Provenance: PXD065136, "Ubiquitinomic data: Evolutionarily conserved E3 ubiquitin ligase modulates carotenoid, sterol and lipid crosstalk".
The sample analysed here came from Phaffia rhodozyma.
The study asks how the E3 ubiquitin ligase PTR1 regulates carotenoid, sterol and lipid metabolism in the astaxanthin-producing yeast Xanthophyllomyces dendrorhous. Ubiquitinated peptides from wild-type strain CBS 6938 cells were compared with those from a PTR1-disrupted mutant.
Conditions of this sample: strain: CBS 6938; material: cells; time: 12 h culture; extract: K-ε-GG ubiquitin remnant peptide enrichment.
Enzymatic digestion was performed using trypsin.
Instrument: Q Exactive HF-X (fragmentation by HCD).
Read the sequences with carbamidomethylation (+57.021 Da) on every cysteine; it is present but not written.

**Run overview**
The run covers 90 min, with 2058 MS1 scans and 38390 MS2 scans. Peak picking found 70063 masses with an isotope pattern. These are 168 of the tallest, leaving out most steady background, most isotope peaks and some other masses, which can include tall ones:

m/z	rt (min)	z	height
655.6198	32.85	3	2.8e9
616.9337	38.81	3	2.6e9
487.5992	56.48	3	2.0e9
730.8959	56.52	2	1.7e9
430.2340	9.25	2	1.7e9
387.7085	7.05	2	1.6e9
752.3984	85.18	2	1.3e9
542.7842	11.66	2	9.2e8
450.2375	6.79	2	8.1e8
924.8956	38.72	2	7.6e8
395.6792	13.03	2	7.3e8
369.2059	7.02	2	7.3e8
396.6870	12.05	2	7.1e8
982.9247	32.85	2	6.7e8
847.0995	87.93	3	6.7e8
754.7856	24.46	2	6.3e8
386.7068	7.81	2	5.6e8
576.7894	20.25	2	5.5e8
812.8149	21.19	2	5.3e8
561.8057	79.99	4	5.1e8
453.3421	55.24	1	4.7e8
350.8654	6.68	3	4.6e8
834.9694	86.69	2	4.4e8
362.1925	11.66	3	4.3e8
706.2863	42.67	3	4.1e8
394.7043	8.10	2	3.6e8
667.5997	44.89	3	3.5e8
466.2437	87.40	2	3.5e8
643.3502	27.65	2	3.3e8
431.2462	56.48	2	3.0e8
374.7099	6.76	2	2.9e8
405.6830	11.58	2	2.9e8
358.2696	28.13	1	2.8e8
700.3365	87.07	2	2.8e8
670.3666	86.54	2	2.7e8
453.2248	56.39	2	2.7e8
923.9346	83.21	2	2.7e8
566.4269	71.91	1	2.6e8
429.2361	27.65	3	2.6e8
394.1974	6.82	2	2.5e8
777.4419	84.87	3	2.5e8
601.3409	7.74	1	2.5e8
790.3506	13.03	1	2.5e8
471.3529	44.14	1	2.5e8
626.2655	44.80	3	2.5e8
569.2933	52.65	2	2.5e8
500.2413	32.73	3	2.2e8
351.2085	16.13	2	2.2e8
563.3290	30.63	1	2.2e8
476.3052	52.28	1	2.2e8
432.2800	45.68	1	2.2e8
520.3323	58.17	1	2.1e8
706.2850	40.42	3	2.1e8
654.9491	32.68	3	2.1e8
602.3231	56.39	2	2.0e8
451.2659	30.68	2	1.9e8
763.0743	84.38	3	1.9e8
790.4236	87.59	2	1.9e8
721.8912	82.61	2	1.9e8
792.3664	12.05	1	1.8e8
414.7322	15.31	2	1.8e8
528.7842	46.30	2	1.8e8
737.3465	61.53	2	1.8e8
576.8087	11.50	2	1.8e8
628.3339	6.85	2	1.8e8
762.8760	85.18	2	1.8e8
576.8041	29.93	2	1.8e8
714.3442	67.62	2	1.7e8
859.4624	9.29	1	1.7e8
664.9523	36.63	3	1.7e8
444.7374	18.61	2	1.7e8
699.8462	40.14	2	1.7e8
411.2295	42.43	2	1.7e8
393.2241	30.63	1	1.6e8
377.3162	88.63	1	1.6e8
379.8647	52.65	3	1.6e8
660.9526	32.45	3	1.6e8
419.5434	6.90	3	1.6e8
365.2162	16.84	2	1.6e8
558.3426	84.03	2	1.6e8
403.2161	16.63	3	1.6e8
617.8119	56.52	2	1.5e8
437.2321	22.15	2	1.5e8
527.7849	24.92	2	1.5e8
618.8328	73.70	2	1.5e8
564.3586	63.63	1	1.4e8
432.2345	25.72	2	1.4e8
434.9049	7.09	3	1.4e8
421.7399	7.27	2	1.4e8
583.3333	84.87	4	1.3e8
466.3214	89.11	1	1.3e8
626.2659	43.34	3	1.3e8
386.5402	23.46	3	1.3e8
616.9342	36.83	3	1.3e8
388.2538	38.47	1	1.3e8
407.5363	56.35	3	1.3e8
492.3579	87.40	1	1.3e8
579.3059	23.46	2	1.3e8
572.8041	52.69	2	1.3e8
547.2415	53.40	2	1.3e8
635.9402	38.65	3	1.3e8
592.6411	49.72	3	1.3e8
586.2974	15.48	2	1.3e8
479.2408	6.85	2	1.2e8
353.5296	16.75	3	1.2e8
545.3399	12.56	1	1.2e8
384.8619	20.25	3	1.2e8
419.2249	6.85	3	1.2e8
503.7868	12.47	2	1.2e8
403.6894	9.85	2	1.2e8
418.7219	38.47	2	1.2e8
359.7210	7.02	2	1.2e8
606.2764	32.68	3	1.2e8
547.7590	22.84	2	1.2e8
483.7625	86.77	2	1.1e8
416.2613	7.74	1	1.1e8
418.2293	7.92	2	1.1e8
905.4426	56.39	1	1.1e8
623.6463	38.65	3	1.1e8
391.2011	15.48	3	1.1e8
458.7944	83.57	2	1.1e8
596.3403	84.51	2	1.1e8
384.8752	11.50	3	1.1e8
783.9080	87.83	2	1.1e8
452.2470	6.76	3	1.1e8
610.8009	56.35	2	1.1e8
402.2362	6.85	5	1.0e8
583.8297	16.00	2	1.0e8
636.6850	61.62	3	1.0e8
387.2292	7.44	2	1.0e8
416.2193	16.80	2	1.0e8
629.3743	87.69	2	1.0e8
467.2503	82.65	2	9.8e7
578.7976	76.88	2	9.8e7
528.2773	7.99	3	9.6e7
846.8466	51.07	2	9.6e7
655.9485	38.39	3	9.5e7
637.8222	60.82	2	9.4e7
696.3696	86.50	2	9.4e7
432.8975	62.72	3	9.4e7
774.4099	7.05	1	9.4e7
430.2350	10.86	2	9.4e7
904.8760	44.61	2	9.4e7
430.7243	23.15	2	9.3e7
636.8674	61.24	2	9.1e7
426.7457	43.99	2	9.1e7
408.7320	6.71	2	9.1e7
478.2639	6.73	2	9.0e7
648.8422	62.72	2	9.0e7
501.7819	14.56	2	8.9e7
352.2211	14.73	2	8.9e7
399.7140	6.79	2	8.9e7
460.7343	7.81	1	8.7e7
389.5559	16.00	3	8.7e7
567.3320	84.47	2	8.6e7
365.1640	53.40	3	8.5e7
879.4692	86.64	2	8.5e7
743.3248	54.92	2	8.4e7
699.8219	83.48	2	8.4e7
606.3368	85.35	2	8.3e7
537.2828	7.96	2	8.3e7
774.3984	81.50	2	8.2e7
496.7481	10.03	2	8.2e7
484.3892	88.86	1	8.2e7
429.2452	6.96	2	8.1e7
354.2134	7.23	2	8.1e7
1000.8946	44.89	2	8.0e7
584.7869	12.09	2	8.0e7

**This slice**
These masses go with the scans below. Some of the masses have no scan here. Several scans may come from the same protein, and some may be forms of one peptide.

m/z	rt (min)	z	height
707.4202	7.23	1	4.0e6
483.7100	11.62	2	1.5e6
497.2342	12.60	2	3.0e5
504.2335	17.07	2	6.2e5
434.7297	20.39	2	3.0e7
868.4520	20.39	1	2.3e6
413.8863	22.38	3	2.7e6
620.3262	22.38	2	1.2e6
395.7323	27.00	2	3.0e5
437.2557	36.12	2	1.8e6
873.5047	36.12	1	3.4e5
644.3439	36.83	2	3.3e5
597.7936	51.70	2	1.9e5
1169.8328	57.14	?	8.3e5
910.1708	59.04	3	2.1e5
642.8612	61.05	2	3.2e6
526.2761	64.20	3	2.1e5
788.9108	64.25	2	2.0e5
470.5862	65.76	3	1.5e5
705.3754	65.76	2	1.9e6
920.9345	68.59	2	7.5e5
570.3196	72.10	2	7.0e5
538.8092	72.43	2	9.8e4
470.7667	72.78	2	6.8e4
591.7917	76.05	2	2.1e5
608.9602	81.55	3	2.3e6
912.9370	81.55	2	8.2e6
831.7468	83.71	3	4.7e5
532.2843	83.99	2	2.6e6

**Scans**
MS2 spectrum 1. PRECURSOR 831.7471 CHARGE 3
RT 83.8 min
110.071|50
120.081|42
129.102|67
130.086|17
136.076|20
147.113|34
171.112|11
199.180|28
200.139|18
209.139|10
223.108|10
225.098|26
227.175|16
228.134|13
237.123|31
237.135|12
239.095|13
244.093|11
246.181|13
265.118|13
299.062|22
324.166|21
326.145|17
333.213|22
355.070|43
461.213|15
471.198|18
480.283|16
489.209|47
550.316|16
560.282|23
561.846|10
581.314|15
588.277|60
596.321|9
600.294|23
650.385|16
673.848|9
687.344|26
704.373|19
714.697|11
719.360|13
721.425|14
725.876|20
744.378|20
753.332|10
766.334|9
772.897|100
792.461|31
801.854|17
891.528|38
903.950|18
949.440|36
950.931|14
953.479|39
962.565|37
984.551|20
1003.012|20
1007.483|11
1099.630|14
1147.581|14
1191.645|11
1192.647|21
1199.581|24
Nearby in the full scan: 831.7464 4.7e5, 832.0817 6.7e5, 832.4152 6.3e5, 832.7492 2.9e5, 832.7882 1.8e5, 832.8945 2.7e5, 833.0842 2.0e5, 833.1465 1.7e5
Ions assigned: 147.113 y1, 246.181 y2, 333.213 y3, 480.283 y4, 650.385 y6, 721.425 y7, 792.461 y8, 891.528 y9, 962.565 y10, 1099.630 y11, 550.316 y11^2, 673.848 y13^2, 772.897 y15^2, 903.950 y17^2, 953.479 y18^2, 1003.012 y19^2, 714.697 y20^3, 265.118 b2, 489.209 b4, 588.277 b5, 687.344 b6, 949.440 b8, 766.334 b13^2, 801.854 b14^2, 950.931 b18^2, 1007.483 b19^2, 129.102 y1-H2O, 130.086 y1-NH3, 471.198 b4-H2O, 237.123 a2, 461.213 a4, 560.282 a5, 171.112 internal-AV, 209.139 internal-HV-CO, 225.098 internal-SH, 237.135 internal-HV, 324.166 internal-SHV, 110.071 H immonium, 120.081 F immonium, 136.076 Y immonium
What it could be: {"TYSHVVFDPTSCHAVAAGLFSVK": "99%"}
From: mRNA cleavage and polyadenylation factor II complex, subunit CFT1 (CPSF subunit) (A0A0F7SNX2, Phaffia rhodozyma)

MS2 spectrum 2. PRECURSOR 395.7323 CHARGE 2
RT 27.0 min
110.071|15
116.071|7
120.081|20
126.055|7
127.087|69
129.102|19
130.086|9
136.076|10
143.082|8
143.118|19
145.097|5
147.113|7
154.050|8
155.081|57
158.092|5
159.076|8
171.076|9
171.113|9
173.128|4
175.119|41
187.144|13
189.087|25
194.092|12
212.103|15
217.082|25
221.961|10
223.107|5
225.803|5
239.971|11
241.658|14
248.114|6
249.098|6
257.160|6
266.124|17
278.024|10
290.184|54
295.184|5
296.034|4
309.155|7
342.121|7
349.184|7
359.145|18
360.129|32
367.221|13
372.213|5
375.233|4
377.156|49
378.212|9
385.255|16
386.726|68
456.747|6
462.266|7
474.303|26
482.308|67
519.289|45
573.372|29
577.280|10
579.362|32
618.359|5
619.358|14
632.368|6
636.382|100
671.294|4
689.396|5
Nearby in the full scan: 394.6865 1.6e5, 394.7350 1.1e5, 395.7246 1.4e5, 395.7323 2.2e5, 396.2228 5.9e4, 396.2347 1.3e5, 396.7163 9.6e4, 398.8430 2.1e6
Ions assigned: 175.119 y1, 385.255 y3, 482.308 y4, 241.658 y4^2, 579.362 y5, 290.184 y5^2, 636.382 y6, 367.221 y7^2, 155.081 b2, 212.103 b3, 309.155 b4, 158.092 y1-NH3, 619.358 y6-NH3, 194.092 b3-H2O, 127.087 a2, 386.726 p-H2O^2
What it could be: {"GPGPPPLR": "90%"}
From: Protein transport protein SEC31 (A0A0F7SQD3, Phaffia rhodozyma)

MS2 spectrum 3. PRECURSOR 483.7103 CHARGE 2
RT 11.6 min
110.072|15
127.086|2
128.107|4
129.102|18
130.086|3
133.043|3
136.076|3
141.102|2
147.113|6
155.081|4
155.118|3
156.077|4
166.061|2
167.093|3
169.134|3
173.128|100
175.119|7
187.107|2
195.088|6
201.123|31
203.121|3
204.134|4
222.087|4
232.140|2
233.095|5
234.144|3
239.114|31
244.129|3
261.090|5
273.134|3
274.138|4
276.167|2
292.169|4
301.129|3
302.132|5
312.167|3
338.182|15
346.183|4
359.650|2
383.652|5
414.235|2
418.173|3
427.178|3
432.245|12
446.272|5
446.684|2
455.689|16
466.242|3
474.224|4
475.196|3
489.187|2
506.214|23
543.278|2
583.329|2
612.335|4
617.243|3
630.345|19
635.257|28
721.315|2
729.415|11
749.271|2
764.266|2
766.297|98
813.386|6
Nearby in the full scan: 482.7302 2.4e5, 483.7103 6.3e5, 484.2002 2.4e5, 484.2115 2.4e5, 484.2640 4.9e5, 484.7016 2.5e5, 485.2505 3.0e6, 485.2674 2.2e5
Ions assigned: 175.119 y1, 232.140 y2, 346.183 y3, 506.214 y4, 635.257 y5, 766.297 y6, 383.652 y6^2, 201.123 b2, 489.187 y4-NH3, 617.243 y5-H2O, 749.271 y6-NH3, 173.128 a2, 475.196 p-NH3^2, 233.095 internal-ME-CO, 261.090 internal-ME, 133.043 C(cam) immonium
What it could be: {"TVMECNGR": "99%"}
From: chitin deacetylase (A0A0F7SFQ4, Phaffia rhodozyma)
Further peaks fit a co-eluting peptide: THVPTPTSK (2+, m/z 484.26): 147.113 y1, 234.144 y2, 239.114 b2, 338.182 b3, 432.245 y4, 630.345 y6, 729.415 y7

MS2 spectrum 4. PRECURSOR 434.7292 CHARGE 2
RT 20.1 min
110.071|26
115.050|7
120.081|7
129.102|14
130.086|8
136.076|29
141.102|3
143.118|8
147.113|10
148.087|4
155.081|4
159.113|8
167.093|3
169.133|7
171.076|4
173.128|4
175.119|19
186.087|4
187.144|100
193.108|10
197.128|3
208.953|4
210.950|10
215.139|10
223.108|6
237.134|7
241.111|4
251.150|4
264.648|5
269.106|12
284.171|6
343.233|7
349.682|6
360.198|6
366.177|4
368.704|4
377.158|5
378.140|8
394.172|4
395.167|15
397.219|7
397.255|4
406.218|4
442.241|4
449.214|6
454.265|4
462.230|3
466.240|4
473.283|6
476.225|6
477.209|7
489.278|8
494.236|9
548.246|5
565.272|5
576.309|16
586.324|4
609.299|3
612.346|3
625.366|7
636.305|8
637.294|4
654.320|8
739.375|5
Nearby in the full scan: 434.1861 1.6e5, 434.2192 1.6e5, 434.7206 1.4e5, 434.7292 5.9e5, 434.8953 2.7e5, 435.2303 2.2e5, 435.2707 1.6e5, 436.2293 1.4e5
Ions assigned: 147.113 y1, 284.171 y2, 397.255 y3, 625.366 y5, 406.218 y7^2, 115.050 b2, 129.102 y1-H2O, 130.086 y1-NH3, 368.704 y6-H2O^2, 110.071 H immonium
What it could be: {"GGEDLLHK": "99%"}
From: Protein transport protein SEC31 (A0A0F7SQD3, Phaffia rhodozyma)

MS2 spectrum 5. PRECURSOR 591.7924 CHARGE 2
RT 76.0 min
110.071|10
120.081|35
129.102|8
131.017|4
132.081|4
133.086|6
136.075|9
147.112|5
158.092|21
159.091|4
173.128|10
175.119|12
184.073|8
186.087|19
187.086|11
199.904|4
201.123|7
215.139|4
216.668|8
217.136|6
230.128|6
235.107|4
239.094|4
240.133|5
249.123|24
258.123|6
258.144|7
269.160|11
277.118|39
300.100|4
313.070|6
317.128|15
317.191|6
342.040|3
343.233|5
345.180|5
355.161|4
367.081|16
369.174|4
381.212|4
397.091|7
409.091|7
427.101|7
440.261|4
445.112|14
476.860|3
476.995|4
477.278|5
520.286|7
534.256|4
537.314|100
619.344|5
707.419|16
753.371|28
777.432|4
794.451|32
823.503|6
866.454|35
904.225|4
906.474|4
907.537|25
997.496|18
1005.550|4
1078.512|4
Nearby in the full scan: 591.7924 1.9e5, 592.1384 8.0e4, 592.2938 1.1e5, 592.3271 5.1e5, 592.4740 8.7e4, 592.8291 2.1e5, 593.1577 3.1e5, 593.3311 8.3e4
Ions assigned: 175.119 y1, 317.191 y3, 753.371 y6, 866.454 y7, 997.496 y8, 186.087 b2, 317.128 b3, 300.100 b3-NH3, 158.092 a2, 136.075 Y immonium
What it could be: {"NAMLCYLAAR": "99%"}
From: Protein transport protein SEC31 (A0A0F7SQD3, Phaffia rhodozyma)

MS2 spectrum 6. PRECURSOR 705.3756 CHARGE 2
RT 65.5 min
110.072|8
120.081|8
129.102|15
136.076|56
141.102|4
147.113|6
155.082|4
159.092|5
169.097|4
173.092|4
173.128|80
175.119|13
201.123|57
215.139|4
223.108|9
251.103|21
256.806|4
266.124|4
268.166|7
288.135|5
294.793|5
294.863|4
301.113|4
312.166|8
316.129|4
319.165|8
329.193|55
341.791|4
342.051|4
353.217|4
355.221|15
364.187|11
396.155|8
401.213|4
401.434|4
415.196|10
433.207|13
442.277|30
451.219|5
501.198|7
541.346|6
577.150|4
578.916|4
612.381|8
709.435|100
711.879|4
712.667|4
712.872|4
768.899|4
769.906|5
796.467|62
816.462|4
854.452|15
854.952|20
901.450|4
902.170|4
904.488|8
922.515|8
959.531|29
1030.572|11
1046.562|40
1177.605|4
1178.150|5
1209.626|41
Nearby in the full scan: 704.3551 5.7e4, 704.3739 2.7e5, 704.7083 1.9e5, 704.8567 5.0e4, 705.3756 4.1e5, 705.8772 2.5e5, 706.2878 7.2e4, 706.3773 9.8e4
Ions assigned: 175.119 y1, 329.193 y3, 442.277 y4, 541.346 y5, 612.381 y6, 709.435 y7, 355.221 y7^2, 796.467 y8, 959.531 y9, 1046.562 y10, 1209.626 y11, 201.123 b2, 364.187 b3, 451.219 b4, 312.166 y3-NH3, 433.207 b4-H2O, 173.128 a2, 141.102 internal-PA-CO, 155.082 internal-PG, 169.097 internal-PA, 223.108 internal-YS-CO, 251.103 internal-YS, 268.166 internal-PAV, 501.198 internal-YSYS, 136.076 Y immonium
What it could be: {"TVYSYSPAVIPGR": "99%"}
From: mRNA cleavage and polyadenylation factor II complex, subunit CFT1 (CPSF subunit) (A0A0F7SNX2, Phaffia rhodozyma)

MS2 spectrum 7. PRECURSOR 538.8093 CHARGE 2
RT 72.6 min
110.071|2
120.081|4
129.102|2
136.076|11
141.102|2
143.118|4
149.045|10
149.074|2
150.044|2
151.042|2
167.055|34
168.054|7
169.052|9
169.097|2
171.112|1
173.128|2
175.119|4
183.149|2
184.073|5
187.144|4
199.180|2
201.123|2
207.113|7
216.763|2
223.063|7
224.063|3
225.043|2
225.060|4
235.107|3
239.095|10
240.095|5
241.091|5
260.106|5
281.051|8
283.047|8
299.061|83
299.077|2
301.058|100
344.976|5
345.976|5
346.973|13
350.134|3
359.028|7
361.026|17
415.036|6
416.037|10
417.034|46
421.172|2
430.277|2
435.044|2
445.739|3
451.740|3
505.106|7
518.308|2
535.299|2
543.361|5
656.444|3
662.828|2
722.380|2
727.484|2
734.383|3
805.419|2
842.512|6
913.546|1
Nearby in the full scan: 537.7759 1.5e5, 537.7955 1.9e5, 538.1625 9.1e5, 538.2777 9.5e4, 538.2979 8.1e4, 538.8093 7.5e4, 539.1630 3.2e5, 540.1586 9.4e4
Ions assigned: 175.119 y1, 430.277 y4, 543.361 y5, 656.444 y6, 727.484 y7, 842.512 y8, 913.546 y9, 235.107 b2, 350.134 b3, 421.172 b4, 207.113 a2, 136.076 Y immonium
What it could be: {"YADAILLAAR": "90%"}
From: Protein transport protein SEC31 (A0A0F7SQD3, Phaffia rhodozyma)

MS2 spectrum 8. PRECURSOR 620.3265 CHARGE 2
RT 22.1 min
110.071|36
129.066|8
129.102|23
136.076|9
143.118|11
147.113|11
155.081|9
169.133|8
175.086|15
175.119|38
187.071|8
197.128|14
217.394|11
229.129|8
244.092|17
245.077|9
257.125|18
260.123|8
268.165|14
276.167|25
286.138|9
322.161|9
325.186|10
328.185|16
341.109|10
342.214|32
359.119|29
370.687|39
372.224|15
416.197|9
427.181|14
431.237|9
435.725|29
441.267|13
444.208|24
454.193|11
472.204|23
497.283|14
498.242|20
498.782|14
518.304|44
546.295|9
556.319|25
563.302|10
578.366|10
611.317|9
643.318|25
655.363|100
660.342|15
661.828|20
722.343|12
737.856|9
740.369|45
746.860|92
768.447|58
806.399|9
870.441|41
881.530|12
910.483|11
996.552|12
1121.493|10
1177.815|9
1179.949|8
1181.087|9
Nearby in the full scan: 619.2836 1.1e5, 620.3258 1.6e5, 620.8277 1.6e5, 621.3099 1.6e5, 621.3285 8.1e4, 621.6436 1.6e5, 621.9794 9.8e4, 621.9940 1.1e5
Relative to scan 4, the neutral mass is about 371.19 Da heavier. Shifted by that mass: that scan's y1 to 518.304 (y3 here), y2 to 655.363 (y4 here), y3 to 768.447 (y5 here), y5 to 996.552 (y7 here).
Ions assigned: 175.119 y1, 276.167 y2, 518.304 y3, 655.363 y4, 768.447 y5, 881.530 y6, 441.267 y6^2, 996.552 y7, 498.782 y7^2, 563.302 y8^2, 244.092 b3, 359.119 b4, 472.204 b5, 722.343 b7, 341.109 b4-H2O, 454.193 b5-H2O, 444.208 a5, 611.317 p-H2O^2, 110.071 H immonium
What it could be: {"GGEDLLHK(gg)TR": "99%"}
From: Protein transport protein SEC31 (A0A0F7SQD3, Phaffia rhodozyma)

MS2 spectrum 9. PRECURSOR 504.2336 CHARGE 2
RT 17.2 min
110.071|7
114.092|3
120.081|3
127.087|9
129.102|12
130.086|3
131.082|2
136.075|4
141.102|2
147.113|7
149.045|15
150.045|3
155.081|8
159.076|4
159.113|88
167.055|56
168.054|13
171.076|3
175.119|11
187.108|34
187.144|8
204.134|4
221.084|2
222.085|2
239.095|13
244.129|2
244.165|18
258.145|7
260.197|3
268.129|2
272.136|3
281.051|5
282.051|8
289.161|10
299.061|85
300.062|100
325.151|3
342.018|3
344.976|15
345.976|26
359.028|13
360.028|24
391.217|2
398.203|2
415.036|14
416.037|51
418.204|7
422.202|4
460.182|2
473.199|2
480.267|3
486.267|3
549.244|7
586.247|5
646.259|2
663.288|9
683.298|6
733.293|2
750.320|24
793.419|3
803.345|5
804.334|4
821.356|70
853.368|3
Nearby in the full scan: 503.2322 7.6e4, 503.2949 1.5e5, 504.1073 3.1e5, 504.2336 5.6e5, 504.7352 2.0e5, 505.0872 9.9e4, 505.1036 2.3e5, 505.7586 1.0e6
Ions assigned: 175.119 y1, 289.161 y2, 418.204 y3, 549.244 y4, 663.288 y5, 750.320 y6, 821.356 y7, 187.108 b2, 258.145 b3, 272.136 y2-NH3, 646.259 y5-NH3, 733.293 y6-NH3, 803.345 y7-H2O, 804.334 y7-NH3, 159.113 a2
What it could be: {"SVASNMENR": "99%"}
From: Protein transport protein SEC31 (A0A0F7SQD3, Phaffia rhodozyma)

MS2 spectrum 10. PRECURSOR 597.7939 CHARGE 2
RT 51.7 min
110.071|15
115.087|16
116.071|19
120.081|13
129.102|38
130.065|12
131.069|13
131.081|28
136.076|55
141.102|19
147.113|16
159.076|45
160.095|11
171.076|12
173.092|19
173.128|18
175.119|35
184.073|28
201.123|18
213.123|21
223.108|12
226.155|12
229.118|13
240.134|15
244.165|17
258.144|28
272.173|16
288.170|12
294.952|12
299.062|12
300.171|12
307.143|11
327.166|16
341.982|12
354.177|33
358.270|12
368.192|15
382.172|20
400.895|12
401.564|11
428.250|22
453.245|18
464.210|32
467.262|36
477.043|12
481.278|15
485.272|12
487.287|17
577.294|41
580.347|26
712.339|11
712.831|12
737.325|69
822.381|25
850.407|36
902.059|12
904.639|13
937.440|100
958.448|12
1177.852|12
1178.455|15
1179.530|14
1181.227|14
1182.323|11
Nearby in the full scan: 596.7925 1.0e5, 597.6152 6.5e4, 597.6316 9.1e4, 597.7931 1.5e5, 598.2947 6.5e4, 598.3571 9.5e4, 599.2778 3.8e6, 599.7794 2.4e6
Ions assigned: 175.119 y1, 464.210 y4, 577.294 y5, 737.325 y6, 850.407 y7, 937.440 y8, 159.076 b2, 258.144 b3, 240.134 b3-H2O, 327.166 b4-H2O, 131.081 a2
What it could be: {"SAVSLCLSSDR": "99%"}
From: Protein transport protein SEC31 (A0A0F7SQD3, Phaffia rhodozyma)

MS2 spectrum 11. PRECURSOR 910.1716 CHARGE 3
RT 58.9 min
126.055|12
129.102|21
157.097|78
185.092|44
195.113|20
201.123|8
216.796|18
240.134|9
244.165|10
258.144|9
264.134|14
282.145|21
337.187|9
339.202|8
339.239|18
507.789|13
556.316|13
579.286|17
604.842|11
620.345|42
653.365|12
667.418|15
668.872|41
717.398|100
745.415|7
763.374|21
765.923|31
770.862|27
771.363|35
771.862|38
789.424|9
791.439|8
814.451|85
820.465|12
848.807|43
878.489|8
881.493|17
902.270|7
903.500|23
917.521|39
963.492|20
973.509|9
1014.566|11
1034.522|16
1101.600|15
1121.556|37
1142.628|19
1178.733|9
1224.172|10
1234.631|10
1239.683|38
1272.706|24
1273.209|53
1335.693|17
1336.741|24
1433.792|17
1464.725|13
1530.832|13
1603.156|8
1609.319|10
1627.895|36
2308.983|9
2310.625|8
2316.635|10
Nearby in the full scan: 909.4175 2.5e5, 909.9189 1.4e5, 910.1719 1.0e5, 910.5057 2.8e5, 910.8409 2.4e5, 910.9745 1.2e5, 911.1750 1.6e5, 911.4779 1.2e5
Ions assigned: 903.500 y9, 1142.628 y12, 1239.683 y13, 620.345 y13^2, 1336.741 y14, 668.872 y14^2, 1433.792 y15, 717.398 y15^2, 1530.832 y16, 765.923 y16^2, 1627.895 y17, 814.451 y17^2, 1224.172 y25^2, 1272.706 y26^2, 848.807 y26^3, 185.092 b2, 282.145 b3, 763.374 b8, 973.509 b10, 1101.600 b11, 745.415 b15^2, 789.424 y8-NH3, 264.134 b3-H2O, 157.097 a2, 195.113 internal-PP, 240.134 internal-PAA, 337.187 internal-PPAA, 339.202 internal-QPL, 339.239 internal-PLK, 579.286 internal-PPAANQ, 1273.209 y26^2 13C
What it could be: {"SPPPAANQPLKPPPPPPAAPATPPAPPR": "90%"}
From: Protein transport protein SEC31 (A0A0F7SQD3, Phaffia rhodozyma)

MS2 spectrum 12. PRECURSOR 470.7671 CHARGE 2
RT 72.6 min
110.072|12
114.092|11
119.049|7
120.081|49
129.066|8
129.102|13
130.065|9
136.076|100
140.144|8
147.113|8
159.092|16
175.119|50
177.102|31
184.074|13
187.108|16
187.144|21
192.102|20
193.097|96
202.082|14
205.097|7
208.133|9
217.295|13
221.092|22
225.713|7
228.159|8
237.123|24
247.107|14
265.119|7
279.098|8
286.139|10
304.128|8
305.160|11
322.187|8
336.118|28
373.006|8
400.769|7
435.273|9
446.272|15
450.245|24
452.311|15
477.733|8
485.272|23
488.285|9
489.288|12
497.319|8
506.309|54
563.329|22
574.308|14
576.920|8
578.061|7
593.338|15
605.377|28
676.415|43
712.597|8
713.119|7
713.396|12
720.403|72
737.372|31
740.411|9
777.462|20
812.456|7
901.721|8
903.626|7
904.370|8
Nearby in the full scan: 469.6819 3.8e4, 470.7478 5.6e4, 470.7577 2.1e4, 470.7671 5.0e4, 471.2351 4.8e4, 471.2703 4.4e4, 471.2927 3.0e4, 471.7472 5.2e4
Ions assigned: 175.119 y1, 450.245 y3, 563.329 y4, 676.415 y5, 777.462 y6, 265.119 b2, 247.107 b2-H2O, 237.123 a2, 120.081 F immonium, 136.076 Y immonium
What it could be: {"YTLLFQR": "90%"}
From: Duf455-domain-containing protein (A0A0F7SHU1, Phaffia rhodozyma)
Further peaks fit a co-eluting peptide: GYDVALFR (2+, m/z 470.75): 221.092 b2, 322.187 y2, 336.118 b3, 435.273 y3, 506.309 y4, 605.377 y5, 720.403 y6

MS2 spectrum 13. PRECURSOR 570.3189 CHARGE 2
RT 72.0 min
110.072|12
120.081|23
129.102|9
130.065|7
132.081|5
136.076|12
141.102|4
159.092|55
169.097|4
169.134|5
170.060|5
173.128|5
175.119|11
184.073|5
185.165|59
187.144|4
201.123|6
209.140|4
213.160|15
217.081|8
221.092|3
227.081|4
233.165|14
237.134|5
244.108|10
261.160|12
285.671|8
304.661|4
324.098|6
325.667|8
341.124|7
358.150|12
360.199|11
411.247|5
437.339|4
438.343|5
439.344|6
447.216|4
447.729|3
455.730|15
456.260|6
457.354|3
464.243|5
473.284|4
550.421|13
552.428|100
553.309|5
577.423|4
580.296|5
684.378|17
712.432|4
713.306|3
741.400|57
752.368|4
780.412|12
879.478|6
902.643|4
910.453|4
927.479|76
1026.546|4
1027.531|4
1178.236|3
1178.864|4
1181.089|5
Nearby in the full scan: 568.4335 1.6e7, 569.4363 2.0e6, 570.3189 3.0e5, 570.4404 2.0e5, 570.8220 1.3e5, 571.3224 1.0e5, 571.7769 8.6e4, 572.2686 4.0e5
Ions assigned: 175.119 y1, 360.199 y3, 473.284 y4, 285.671 y5^2, 684.378 y6, 741.400 y7, 927.479 y8, 464.243 y8^2, 1026.546 y9, 213.160 b2, 456.260 b4, 553.309 y5-NH3, 910.453 y8-NH3, 455.730 y8-NH3^2, 185.165 a2, 244.108 internal-WG, 358.150 internal-WGN, 159.092 W immonium
What it could be: {"LVWGNPIANR": "99%"}
From: Protein transport protein SEC31 (A0A0F7SQD3, Phaffia rhodozyma)

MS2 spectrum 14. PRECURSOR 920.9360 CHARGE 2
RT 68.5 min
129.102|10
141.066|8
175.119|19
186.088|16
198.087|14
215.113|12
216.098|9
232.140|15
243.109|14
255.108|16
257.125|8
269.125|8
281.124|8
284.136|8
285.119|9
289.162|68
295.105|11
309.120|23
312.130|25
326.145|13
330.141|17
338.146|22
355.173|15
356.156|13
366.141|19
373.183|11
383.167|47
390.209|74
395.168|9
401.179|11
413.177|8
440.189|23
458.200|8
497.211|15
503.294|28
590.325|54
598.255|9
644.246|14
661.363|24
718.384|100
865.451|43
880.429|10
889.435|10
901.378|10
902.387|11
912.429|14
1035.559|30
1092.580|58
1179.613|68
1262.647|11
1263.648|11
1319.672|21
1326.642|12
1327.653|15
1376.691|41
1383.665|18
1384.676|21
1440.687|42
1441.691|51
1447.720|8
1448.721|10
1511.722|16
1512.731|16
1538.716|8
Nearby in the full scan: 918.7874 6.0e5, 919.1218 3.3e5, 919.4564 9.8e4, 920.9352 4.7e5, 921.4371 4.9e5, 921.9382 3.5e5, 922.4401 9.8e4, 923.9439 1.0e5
Ions assigned: 175.119 y1, 232.140 y2, 289.162 y3, 390.209 y4, 503.294 y5, 590.325 y6, 661.363 y7, 718.384 y8, 865.451 y9, 1035.559 y11, 1092.580 y12, 1179.613 y13, 1326.642 y14, 1383.665 y15, 1440.687 y16, 1511.722 y17, 186.088 b3, 243.109 b4, 330.141 b5, 401.179 b6, 458.200 b7, 215.113 y2-NH3, 373.183 y4-NH3, 1262.647 y14-CH4SO, 1319.672 y15-CH4SO, 1376.691 y16-CH4SO, 1447.720 y17-CH4SO, 312.130 b5-H2O, 383.167 b6-H2O, 440.189 b7-H2O, 497.211 b8-H2O, 598.255 b9-CH4SO, 644.246 b9-H2O, 901.378 b12-H2O, 912.429 p-NH3^2, 198.087 internal-AGS-H2O, 216.098 internal-AGS, 902.387 b12-H2O 13C, 1263.648 y14-CH4SO 13C, 1327.653 y14 13C, 1384.676 y15 13C, 1441.691 y16 13C, 1448.721 y17-CH4SO 13C, 1512.731 y17 13C
What it could be: {"GGAGSAGGM(ox)SGLGFGASLTGGR": "99%"}
From: Protein transport protein SEC31 (A0A0F7SQD3, Phaffia rhodozyma)

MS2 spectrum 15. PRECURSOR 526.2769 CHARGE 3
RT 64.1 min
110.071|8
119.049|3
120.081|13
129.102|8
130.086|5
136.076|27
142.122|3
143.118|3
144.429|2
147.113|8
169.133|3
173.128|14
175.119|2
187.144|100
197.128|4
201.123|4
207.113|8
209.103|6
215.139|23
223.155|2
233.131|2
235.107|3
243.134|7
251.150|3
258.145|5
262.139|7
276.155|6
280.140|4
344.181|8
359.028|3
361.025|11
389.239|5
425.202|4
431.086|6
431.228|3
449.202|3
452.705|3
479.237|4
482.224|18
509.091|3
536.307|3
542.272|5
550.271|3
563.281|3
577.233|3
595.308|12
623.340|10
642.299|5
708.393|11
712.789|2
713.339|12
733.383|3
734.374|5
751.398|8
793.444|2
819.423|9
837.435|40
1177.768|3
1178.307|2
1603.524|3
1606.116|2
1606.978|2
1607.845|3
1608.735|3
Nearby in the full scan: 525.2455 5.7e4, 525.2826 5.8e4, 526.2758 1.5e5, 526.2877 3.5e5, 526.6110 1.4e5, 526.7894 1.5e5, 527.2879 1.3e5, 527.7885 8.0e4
Ions assigned: 147.113 y1, 276.155 y2, 389.239 y3, 536.307 y4, 623.340 y5, 751.398 y6, 235.107 b2, 642.299 b6, 713.339 b7, 129.102 y1-H2O, 130.086 y1-NH3, 258.145 y2-H2O, 733.383 y6-H2O, 734.374 y6-NH3, 207.113 a2, 280.140 internal-AAH, 110.071 H immonium, 120.081 F immonium, 136.076 Y immonium
What it could be: {"YAAHAQALQSFIEK": "99%"}
From: Protein transport protein SEC31 (A0A0F7SQD3, Phaffia rhodozyma)

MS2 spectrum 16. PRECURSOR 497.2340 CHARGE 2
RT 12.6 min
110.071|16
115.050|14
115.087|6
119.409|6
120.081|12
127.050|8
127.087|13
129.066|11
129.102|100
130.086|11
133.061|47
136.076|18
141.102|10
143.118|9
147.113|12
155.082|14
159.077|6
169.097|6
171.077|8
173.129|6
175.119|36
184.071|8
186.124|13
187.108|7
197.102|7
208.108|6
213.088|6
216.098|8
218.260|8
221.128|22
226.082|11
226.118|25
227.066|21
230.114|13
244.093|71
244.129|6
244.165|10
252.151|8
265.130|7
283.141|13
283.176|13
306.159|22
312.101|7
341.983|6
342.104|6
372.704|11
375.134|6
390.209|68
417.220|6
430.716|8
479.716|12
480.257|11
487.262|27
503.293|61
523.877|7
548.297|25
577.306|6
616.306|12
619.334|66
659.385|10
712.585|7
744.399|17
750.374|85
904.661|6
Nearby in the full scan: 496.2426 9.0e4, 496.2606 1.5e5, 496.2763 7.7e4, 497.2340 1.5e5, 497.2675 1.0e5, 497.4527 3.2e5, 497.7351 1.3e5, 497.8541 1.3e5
Ions assigned: 175.119 y1, 306.159 y2, 548.297 y3, 619.334 y4, 750.374 y5, 244.093 b2, 375.134 b3, 226.082 b2-H2O, 227.066 b2-NH3, 216.098 a2
What it could be: {"DQMAK(gg)MR": "99%"}
From: Charged multivesicular body protein 5 (A0A0F7SE80, Phaffia rhodozyma)

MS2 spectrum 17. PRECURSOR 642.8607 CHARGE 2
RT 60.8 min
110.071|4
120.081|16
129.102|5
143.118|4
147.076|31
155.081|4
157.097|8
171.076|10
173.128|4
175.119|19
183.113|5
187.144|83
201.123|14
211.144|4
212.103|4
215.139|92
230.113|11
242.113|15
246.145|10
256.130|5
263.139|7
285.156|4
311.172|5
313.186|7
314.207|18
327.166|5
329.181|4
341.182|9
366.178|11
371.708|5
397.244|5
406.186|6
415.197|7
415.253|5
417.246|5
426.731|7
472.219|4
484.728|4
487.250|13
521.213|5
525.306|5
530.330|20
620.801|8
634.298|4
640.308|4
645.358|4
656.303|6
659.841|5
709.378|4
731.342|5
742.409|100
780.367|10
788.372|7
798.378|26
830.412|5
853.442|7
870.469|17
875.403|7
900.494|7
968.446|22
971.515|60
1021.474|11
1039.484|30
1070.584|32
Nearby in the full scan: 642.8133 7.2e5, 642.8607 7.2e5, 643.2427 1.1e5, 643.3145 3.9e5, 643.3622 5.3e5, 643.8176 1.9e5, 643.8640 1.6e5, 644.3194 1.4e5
Ions assigned: 175.119 y1, 417.246 y3, 530.330 y4, 645.358 y5, 742.409 y6, 371.708 y6^2, 870.469 y7, 971.515 y8, 1070.584 y9, 215.139 b2, 314.207 b3, 415.253 b4, 853.442 y7-NH3, 426.731 y7-H2O^2, 397.244 b4-H2O, 525.306 b5-H2O, 187.144 a2, 173.128 internal-VT-CO, 183.113 internal-VT-H2O, 201.123 internal-VT, 212.103 internal-TQ-H2O, 230.113 internal-TQ, 311.172 internal-VTQ-H2O, 327.166 internal-TQP, 329.181 internal-VTQ
What it could be: {"TLVTQPDIIER": "99%"}
From: Protein transport protein SEC31 (A0A0F7SQD3, Phaffia rhodozyma)

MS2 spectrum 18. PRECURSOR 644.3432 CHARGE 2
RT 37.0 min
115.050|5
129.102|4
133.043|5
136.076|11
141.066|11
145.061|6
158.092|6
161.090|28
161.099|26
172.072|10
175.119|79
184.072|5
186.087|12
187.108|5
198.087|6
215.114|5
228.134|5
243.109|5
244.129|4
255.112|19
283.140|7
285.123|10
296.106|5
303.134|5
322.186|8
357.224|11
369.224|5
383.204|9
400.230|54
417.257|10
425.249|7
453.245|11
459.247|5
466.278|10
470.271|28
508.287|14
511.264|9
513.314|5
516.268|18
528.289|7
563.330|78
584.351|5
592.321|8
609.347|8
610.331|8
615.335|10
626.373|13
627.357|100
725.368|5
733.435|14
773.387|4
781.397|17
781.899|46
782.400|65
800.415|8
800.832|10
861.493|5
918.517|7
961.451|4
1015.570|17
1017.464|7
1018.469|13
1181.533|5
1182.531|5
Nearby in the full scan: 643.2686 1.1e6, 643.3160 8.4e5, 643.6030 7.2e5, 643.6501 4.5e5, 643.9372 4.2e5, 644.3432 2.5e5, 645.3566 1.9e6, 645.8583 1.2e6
Ions assigned: 175.119 y1, 369.224 y3, 466.278 y4, 563.330 y5, 733.435 y7, 861.493 y8, 918.517 y9, 1015.570 y10, 508.287 y10^2, 172.072 b2, 158.092 y1-NH3, 255.112 b3-H2O, 243.109 internal-GQG, 283.140 internal-PGQ, 453.245 internal-PGQGL
What it could be: {"GNTPGQGLPPPPR": "99%"}
From: Protein transport protein SEC31 (A0A0F7SQD3, Phaffia rhodozyma)

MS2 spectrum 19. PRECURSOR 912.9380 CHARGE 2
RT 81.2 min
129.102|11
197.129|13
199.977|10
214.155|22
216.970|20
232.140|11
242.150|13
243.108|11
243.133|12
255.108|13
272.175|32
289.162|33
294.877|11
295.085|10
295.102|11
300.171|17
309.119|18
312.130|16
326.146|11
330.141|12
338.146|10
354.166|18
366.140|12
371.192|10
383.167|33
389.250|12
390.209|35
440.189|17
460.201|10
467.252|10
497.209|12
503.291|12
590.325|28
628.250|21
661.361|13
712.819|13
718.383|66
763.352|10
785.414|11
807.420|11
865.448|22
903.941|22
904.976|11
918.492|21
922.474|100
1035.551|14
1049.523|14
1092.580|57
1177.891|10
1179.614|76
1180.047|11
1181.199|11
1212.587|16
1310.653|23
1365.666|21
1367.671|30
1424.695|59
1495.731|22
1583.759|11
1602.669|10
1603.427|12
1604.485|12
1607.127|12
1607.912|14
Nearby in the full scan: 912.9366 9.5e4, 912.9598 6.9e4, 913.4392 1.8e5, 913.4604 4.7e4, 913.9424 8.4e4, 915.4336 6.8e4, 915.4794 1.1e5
Against scan 14, the neutral mass is about 16.00 Da lighter. Recurring here: that scan's y5, y6, y7, y8, y9, y11, y12 and y13. Moved by the same mass: scan 14's y14 to 1310.653, y15 to 1367.671, y16 to 1424.695, y17 to 1495.731.
Ions assigned: 232.140 y2, 289.162 y3, 390.209 y4, 503.291 y5, 590.325 y6, 661.361 y7, 718.383 y8, 865.448 y9, 922.474 y10, 1035.551 y11, 1092.580 y12, 1179.614 y13, 1310.653 y14, 1367.671 y15, 1424.695 y16, 1495.731 y17, 243.108 b4, 330.141 b5, 312.130 b5-H2O, 383.167 b6-H2O, 440.189 b7-H2O, 497.209 b8-H2O, 628.250 b9-H2O
What it could be: {"GGAGSAGGMSGLGFGASLTGGR": "99%"}
From: Protein transport protein SEC31 (A0A0F7SQD3, Phaffia rhodozyma)

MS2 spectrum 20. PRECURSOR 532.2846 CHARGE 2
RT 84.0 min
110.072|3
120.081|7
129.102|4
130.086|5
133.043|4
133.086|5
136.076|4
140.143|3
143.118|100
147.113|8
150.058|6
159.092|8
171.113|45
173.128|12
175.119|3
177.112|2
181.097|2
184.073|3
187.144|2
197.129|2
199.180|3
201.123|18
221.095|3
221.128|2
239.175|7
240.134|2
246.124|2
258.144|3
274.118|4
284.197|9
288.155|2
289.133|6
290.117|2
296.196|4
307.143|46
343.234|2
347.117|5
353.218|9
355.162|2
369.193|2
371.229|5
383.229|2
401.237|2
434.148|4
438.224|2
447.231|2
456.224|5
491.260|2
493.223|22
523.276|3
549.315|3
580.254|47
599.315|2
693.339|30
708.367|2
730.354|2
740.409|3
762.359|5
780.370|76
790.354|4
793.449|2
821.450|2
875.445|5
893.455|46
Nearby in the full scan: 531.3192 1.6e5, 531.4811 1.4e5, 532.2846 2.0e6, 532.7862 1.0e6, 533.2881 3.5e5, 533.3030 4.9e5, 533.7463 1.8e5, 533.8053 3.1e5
Ions assigned: 147.113 y1, 307.143 y2, 493.223 y3, 580.254 y4, 693.339 y5, 780.370 y6, 893.455 y7, 447.231 y7^2, 171.113 b2, 284.197 b3, 371.229 b4, 129.102 y1-H2O, 130.086 y1-NH3, 289.133 y2-H2O, 290.117 y2-NH3, 762.359 y6-H2O, 875.445 y7-H2O, 438.224 y7-H2O^2, 353.218 b4-H2O, 143.118 a2, 343.234 a4, 523.276 p-H2O^2, 173.128 internal-LS-CO, 201.123 internal-LS, 246.124 internal-SW-CO, 274.118 internal-SW, 288.155 internal-SLS, 347.117 internal-WC, 401.237 internal-LSLS, 434.148 internal-SWC, 133.043 C(cam) immonium, 159.092 W immonium
What it could be: {"GILSLSWCK": "99%"}
From: Protein transport protein SEC31 (A0A0F7SQD3, Phaffia rhodozyma)

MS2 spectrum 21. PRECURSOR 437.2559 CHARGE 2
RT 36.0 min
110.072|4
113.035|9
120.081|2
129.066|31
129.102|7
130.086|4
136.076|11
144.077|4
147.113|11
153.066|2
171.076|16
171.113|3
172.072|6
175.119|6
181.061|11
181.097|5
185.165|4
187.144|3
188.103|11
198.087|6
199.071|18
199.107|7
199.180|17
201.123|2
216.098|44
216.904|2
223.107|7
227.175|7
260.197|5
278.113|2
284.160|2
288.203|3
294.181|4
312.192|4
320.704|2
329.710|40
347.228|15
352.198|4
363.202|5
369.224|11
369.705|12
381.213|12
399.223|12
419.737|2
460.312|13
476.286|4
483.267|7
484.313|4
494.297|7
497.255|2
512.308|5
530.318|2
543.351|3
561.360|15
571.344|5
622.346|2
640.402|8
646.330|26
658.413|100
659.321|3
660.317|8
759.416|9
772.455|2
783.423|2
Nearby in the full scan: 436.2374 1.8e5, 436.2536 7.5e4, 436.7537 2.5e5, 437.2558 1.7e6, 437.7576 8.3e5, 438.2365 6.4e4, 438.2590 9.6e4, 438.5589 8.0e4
Ions assigned: 147.113 y1, 260.197 y2, 347.228 y3, 460.312 y4, 561.360 y5, 658.413 y6, 329.710 y6^2, 772.455 y7, 216.098 b2, 129.102 y1-H2O, 130.086 y1-NH3, 543.351 y5-H2O, 640.402 y6-H2O, 320.704 y6-H2O^2, 198.087 b2-H2O, 199.071 b2-NH3, 188.103 a2, 171.113 internal-PT-CO, 181.097 internal-PT-H2O, 199.107 internal-PT, 201.123 internal-LS, 294.181 internal-PTL-H2O, 312.192 internal-PTL, 399.223 internal-PTLS, 512.308 internal-PTLSL
What it could be: {"TNPTLSLK": "99%"}
From: chitin deacetylase (A0A0F7SFQ4, Phaffia rhodozyma)

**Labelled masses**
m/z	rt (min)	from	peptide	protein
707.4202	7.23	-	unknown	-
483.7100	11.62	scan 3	TVMECNGR	chitin deacetylase (A0A0F7SFQ4)
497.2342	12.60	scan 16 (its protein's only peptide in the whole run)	DQMAK(gg)MR	Charged multivesicular body protein 5 (A0A0F7SE80) (rests on one peptide)
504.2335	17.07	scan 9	SVASNMENR	Protein transport protein SEC31 (A0A0F7SQD3)
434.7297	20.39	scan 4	GGEDLLHK	Protein transport protein SEC31 (A0A0F7SQD3)
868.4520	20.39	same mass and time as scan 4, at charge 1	GGEDLLHK	Protein transport protein SEC31 (A0A0F7SQD3)
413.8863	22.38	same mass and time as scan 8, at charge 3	GGEDLLHK(gg)TR	Protein transport protein SEC31 (A0A0F7SQD3)
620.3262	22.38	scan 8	GGEDLLHK(gg)TR	Protein transport protein SEC31 (A0A0F7SQD3)
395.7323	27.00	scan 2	GPGPPPLR	Protein transport protein SEC31 (A0A0F7SQD3)
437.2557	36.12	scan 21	TNPTLSLK	chitin deacetylase (A0A0F7SFQ4)
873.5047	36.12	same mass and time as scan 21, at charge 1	TNPTLSLK	chitin deacetylase (A0A0F7SFQ4)
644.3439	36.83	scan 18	GNTPGQGLPPPPR	Protein transport protein SEC31 (A0A0F7SQD3)
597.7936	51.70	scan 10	SAVSLCLSSDR	Protein transport protein SEC31 (A0A0F7SQD3)
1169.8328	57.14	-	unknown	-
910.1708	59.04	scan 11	SPPPAANQPLKPPPPPPAAPATPPAPPR	Protein transport protein SEC31 (A0A0F7SQD3)
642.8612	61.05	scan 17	TLVTQPDIIER	Protein transport protein SEC31 (A0A0F7SQD3)
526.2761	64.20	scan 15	YAAHAQALQSFIEK	Protein transport protein SEC31 (A0A0F7SQD3)
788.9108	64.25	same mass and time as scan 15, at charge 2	YAAHAQALQSFIEK	Protein transport protein SEC31 (A0A0F7SQD3)
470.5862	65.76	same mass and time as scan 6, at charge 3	TVYSYSPAVIPGR	mRNA cleavage and polyadenylation factor II complex, subunit CFT1 (CPSF subunit) (A0A0F7SNX2)
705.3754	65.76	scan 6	TVYSYSPAVIPGR	mRNA cleavage and polyadenylation factor II complex, subunit CFT1 (CPSF subunit) (A0A0F7SNX2)
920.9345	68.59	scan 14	GGAGSAGGM(ox)SGLGFGASLTGGR	Protein transport protein SEC31 (A0A0F7SQD3)
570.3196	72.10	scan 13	LVWGNPIANR	Protein transport protein SEC31 (A0A0F7SQD3)
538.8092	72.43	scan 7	YADAILLAAR	Protein transport protein SEC31 (A0A0F7SQD3)
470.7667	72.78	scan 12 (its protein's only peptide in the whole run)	YTLLFQR	Duf455-domain-containing protein (A0A0F7SHU1) (rests on one peptide)
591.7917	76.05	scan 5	NAMLCYLAAR	Protein transport protein SEC31 (A0A0F7SQD3)
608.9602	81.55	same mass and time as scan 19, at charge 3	GGAGSAGGMSGLGFGASLTGGR	Protein transport protein SEC31 (A0A0F7SQD3)
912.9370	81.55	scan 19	GGAGSAGGMSGLGFGASLTGGR	Protein transport protein SEC31 (A0A0F7SQD3)
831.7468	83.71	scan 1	TYSHVVFDPTSCHAVAAGLFSVK	mRNA cleavage and polyadenylation factor II complex, subunit CFT1 (CPSF subunit) (A0A0F7SNX2)
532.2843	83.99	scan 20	GILSLSWCK	Protein transport protein SEC31 (A0A0F7SQD3)

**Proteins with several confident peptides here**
- Scans 1 and 6: 2 peptides of mRNA cleavage and polyadenylation factor II complex, subunit CFT1 (CPSF subunit) (A0A0F7SNX2, Phaffia rhodozyma). These scans cover residues 39-51 and 1085-1107 of its 1493 residues.
- Scans 2, 4, 5, 7, 8, 9, 10, 11, 13, 14, 15, 17, 18, 19 and 20: 14 peptides of Protein transport protein SEC31 (A0A0F7SQD3, Phaffia rhodozyma). These scans cover residues 124-133, 264-285, 334-342, 483-493, 719-749, 838-847, 877-890, 1202-1214, 1247-1254, 1342-1369 and 1439-1447 of its 1487 residues.
- Scans 3 and 21: 2 peptides of chitin deacetylase (A0A0F7SFQ4, Phaffia rhodozyma). These scans cover residues 145-160 of its 248 residues.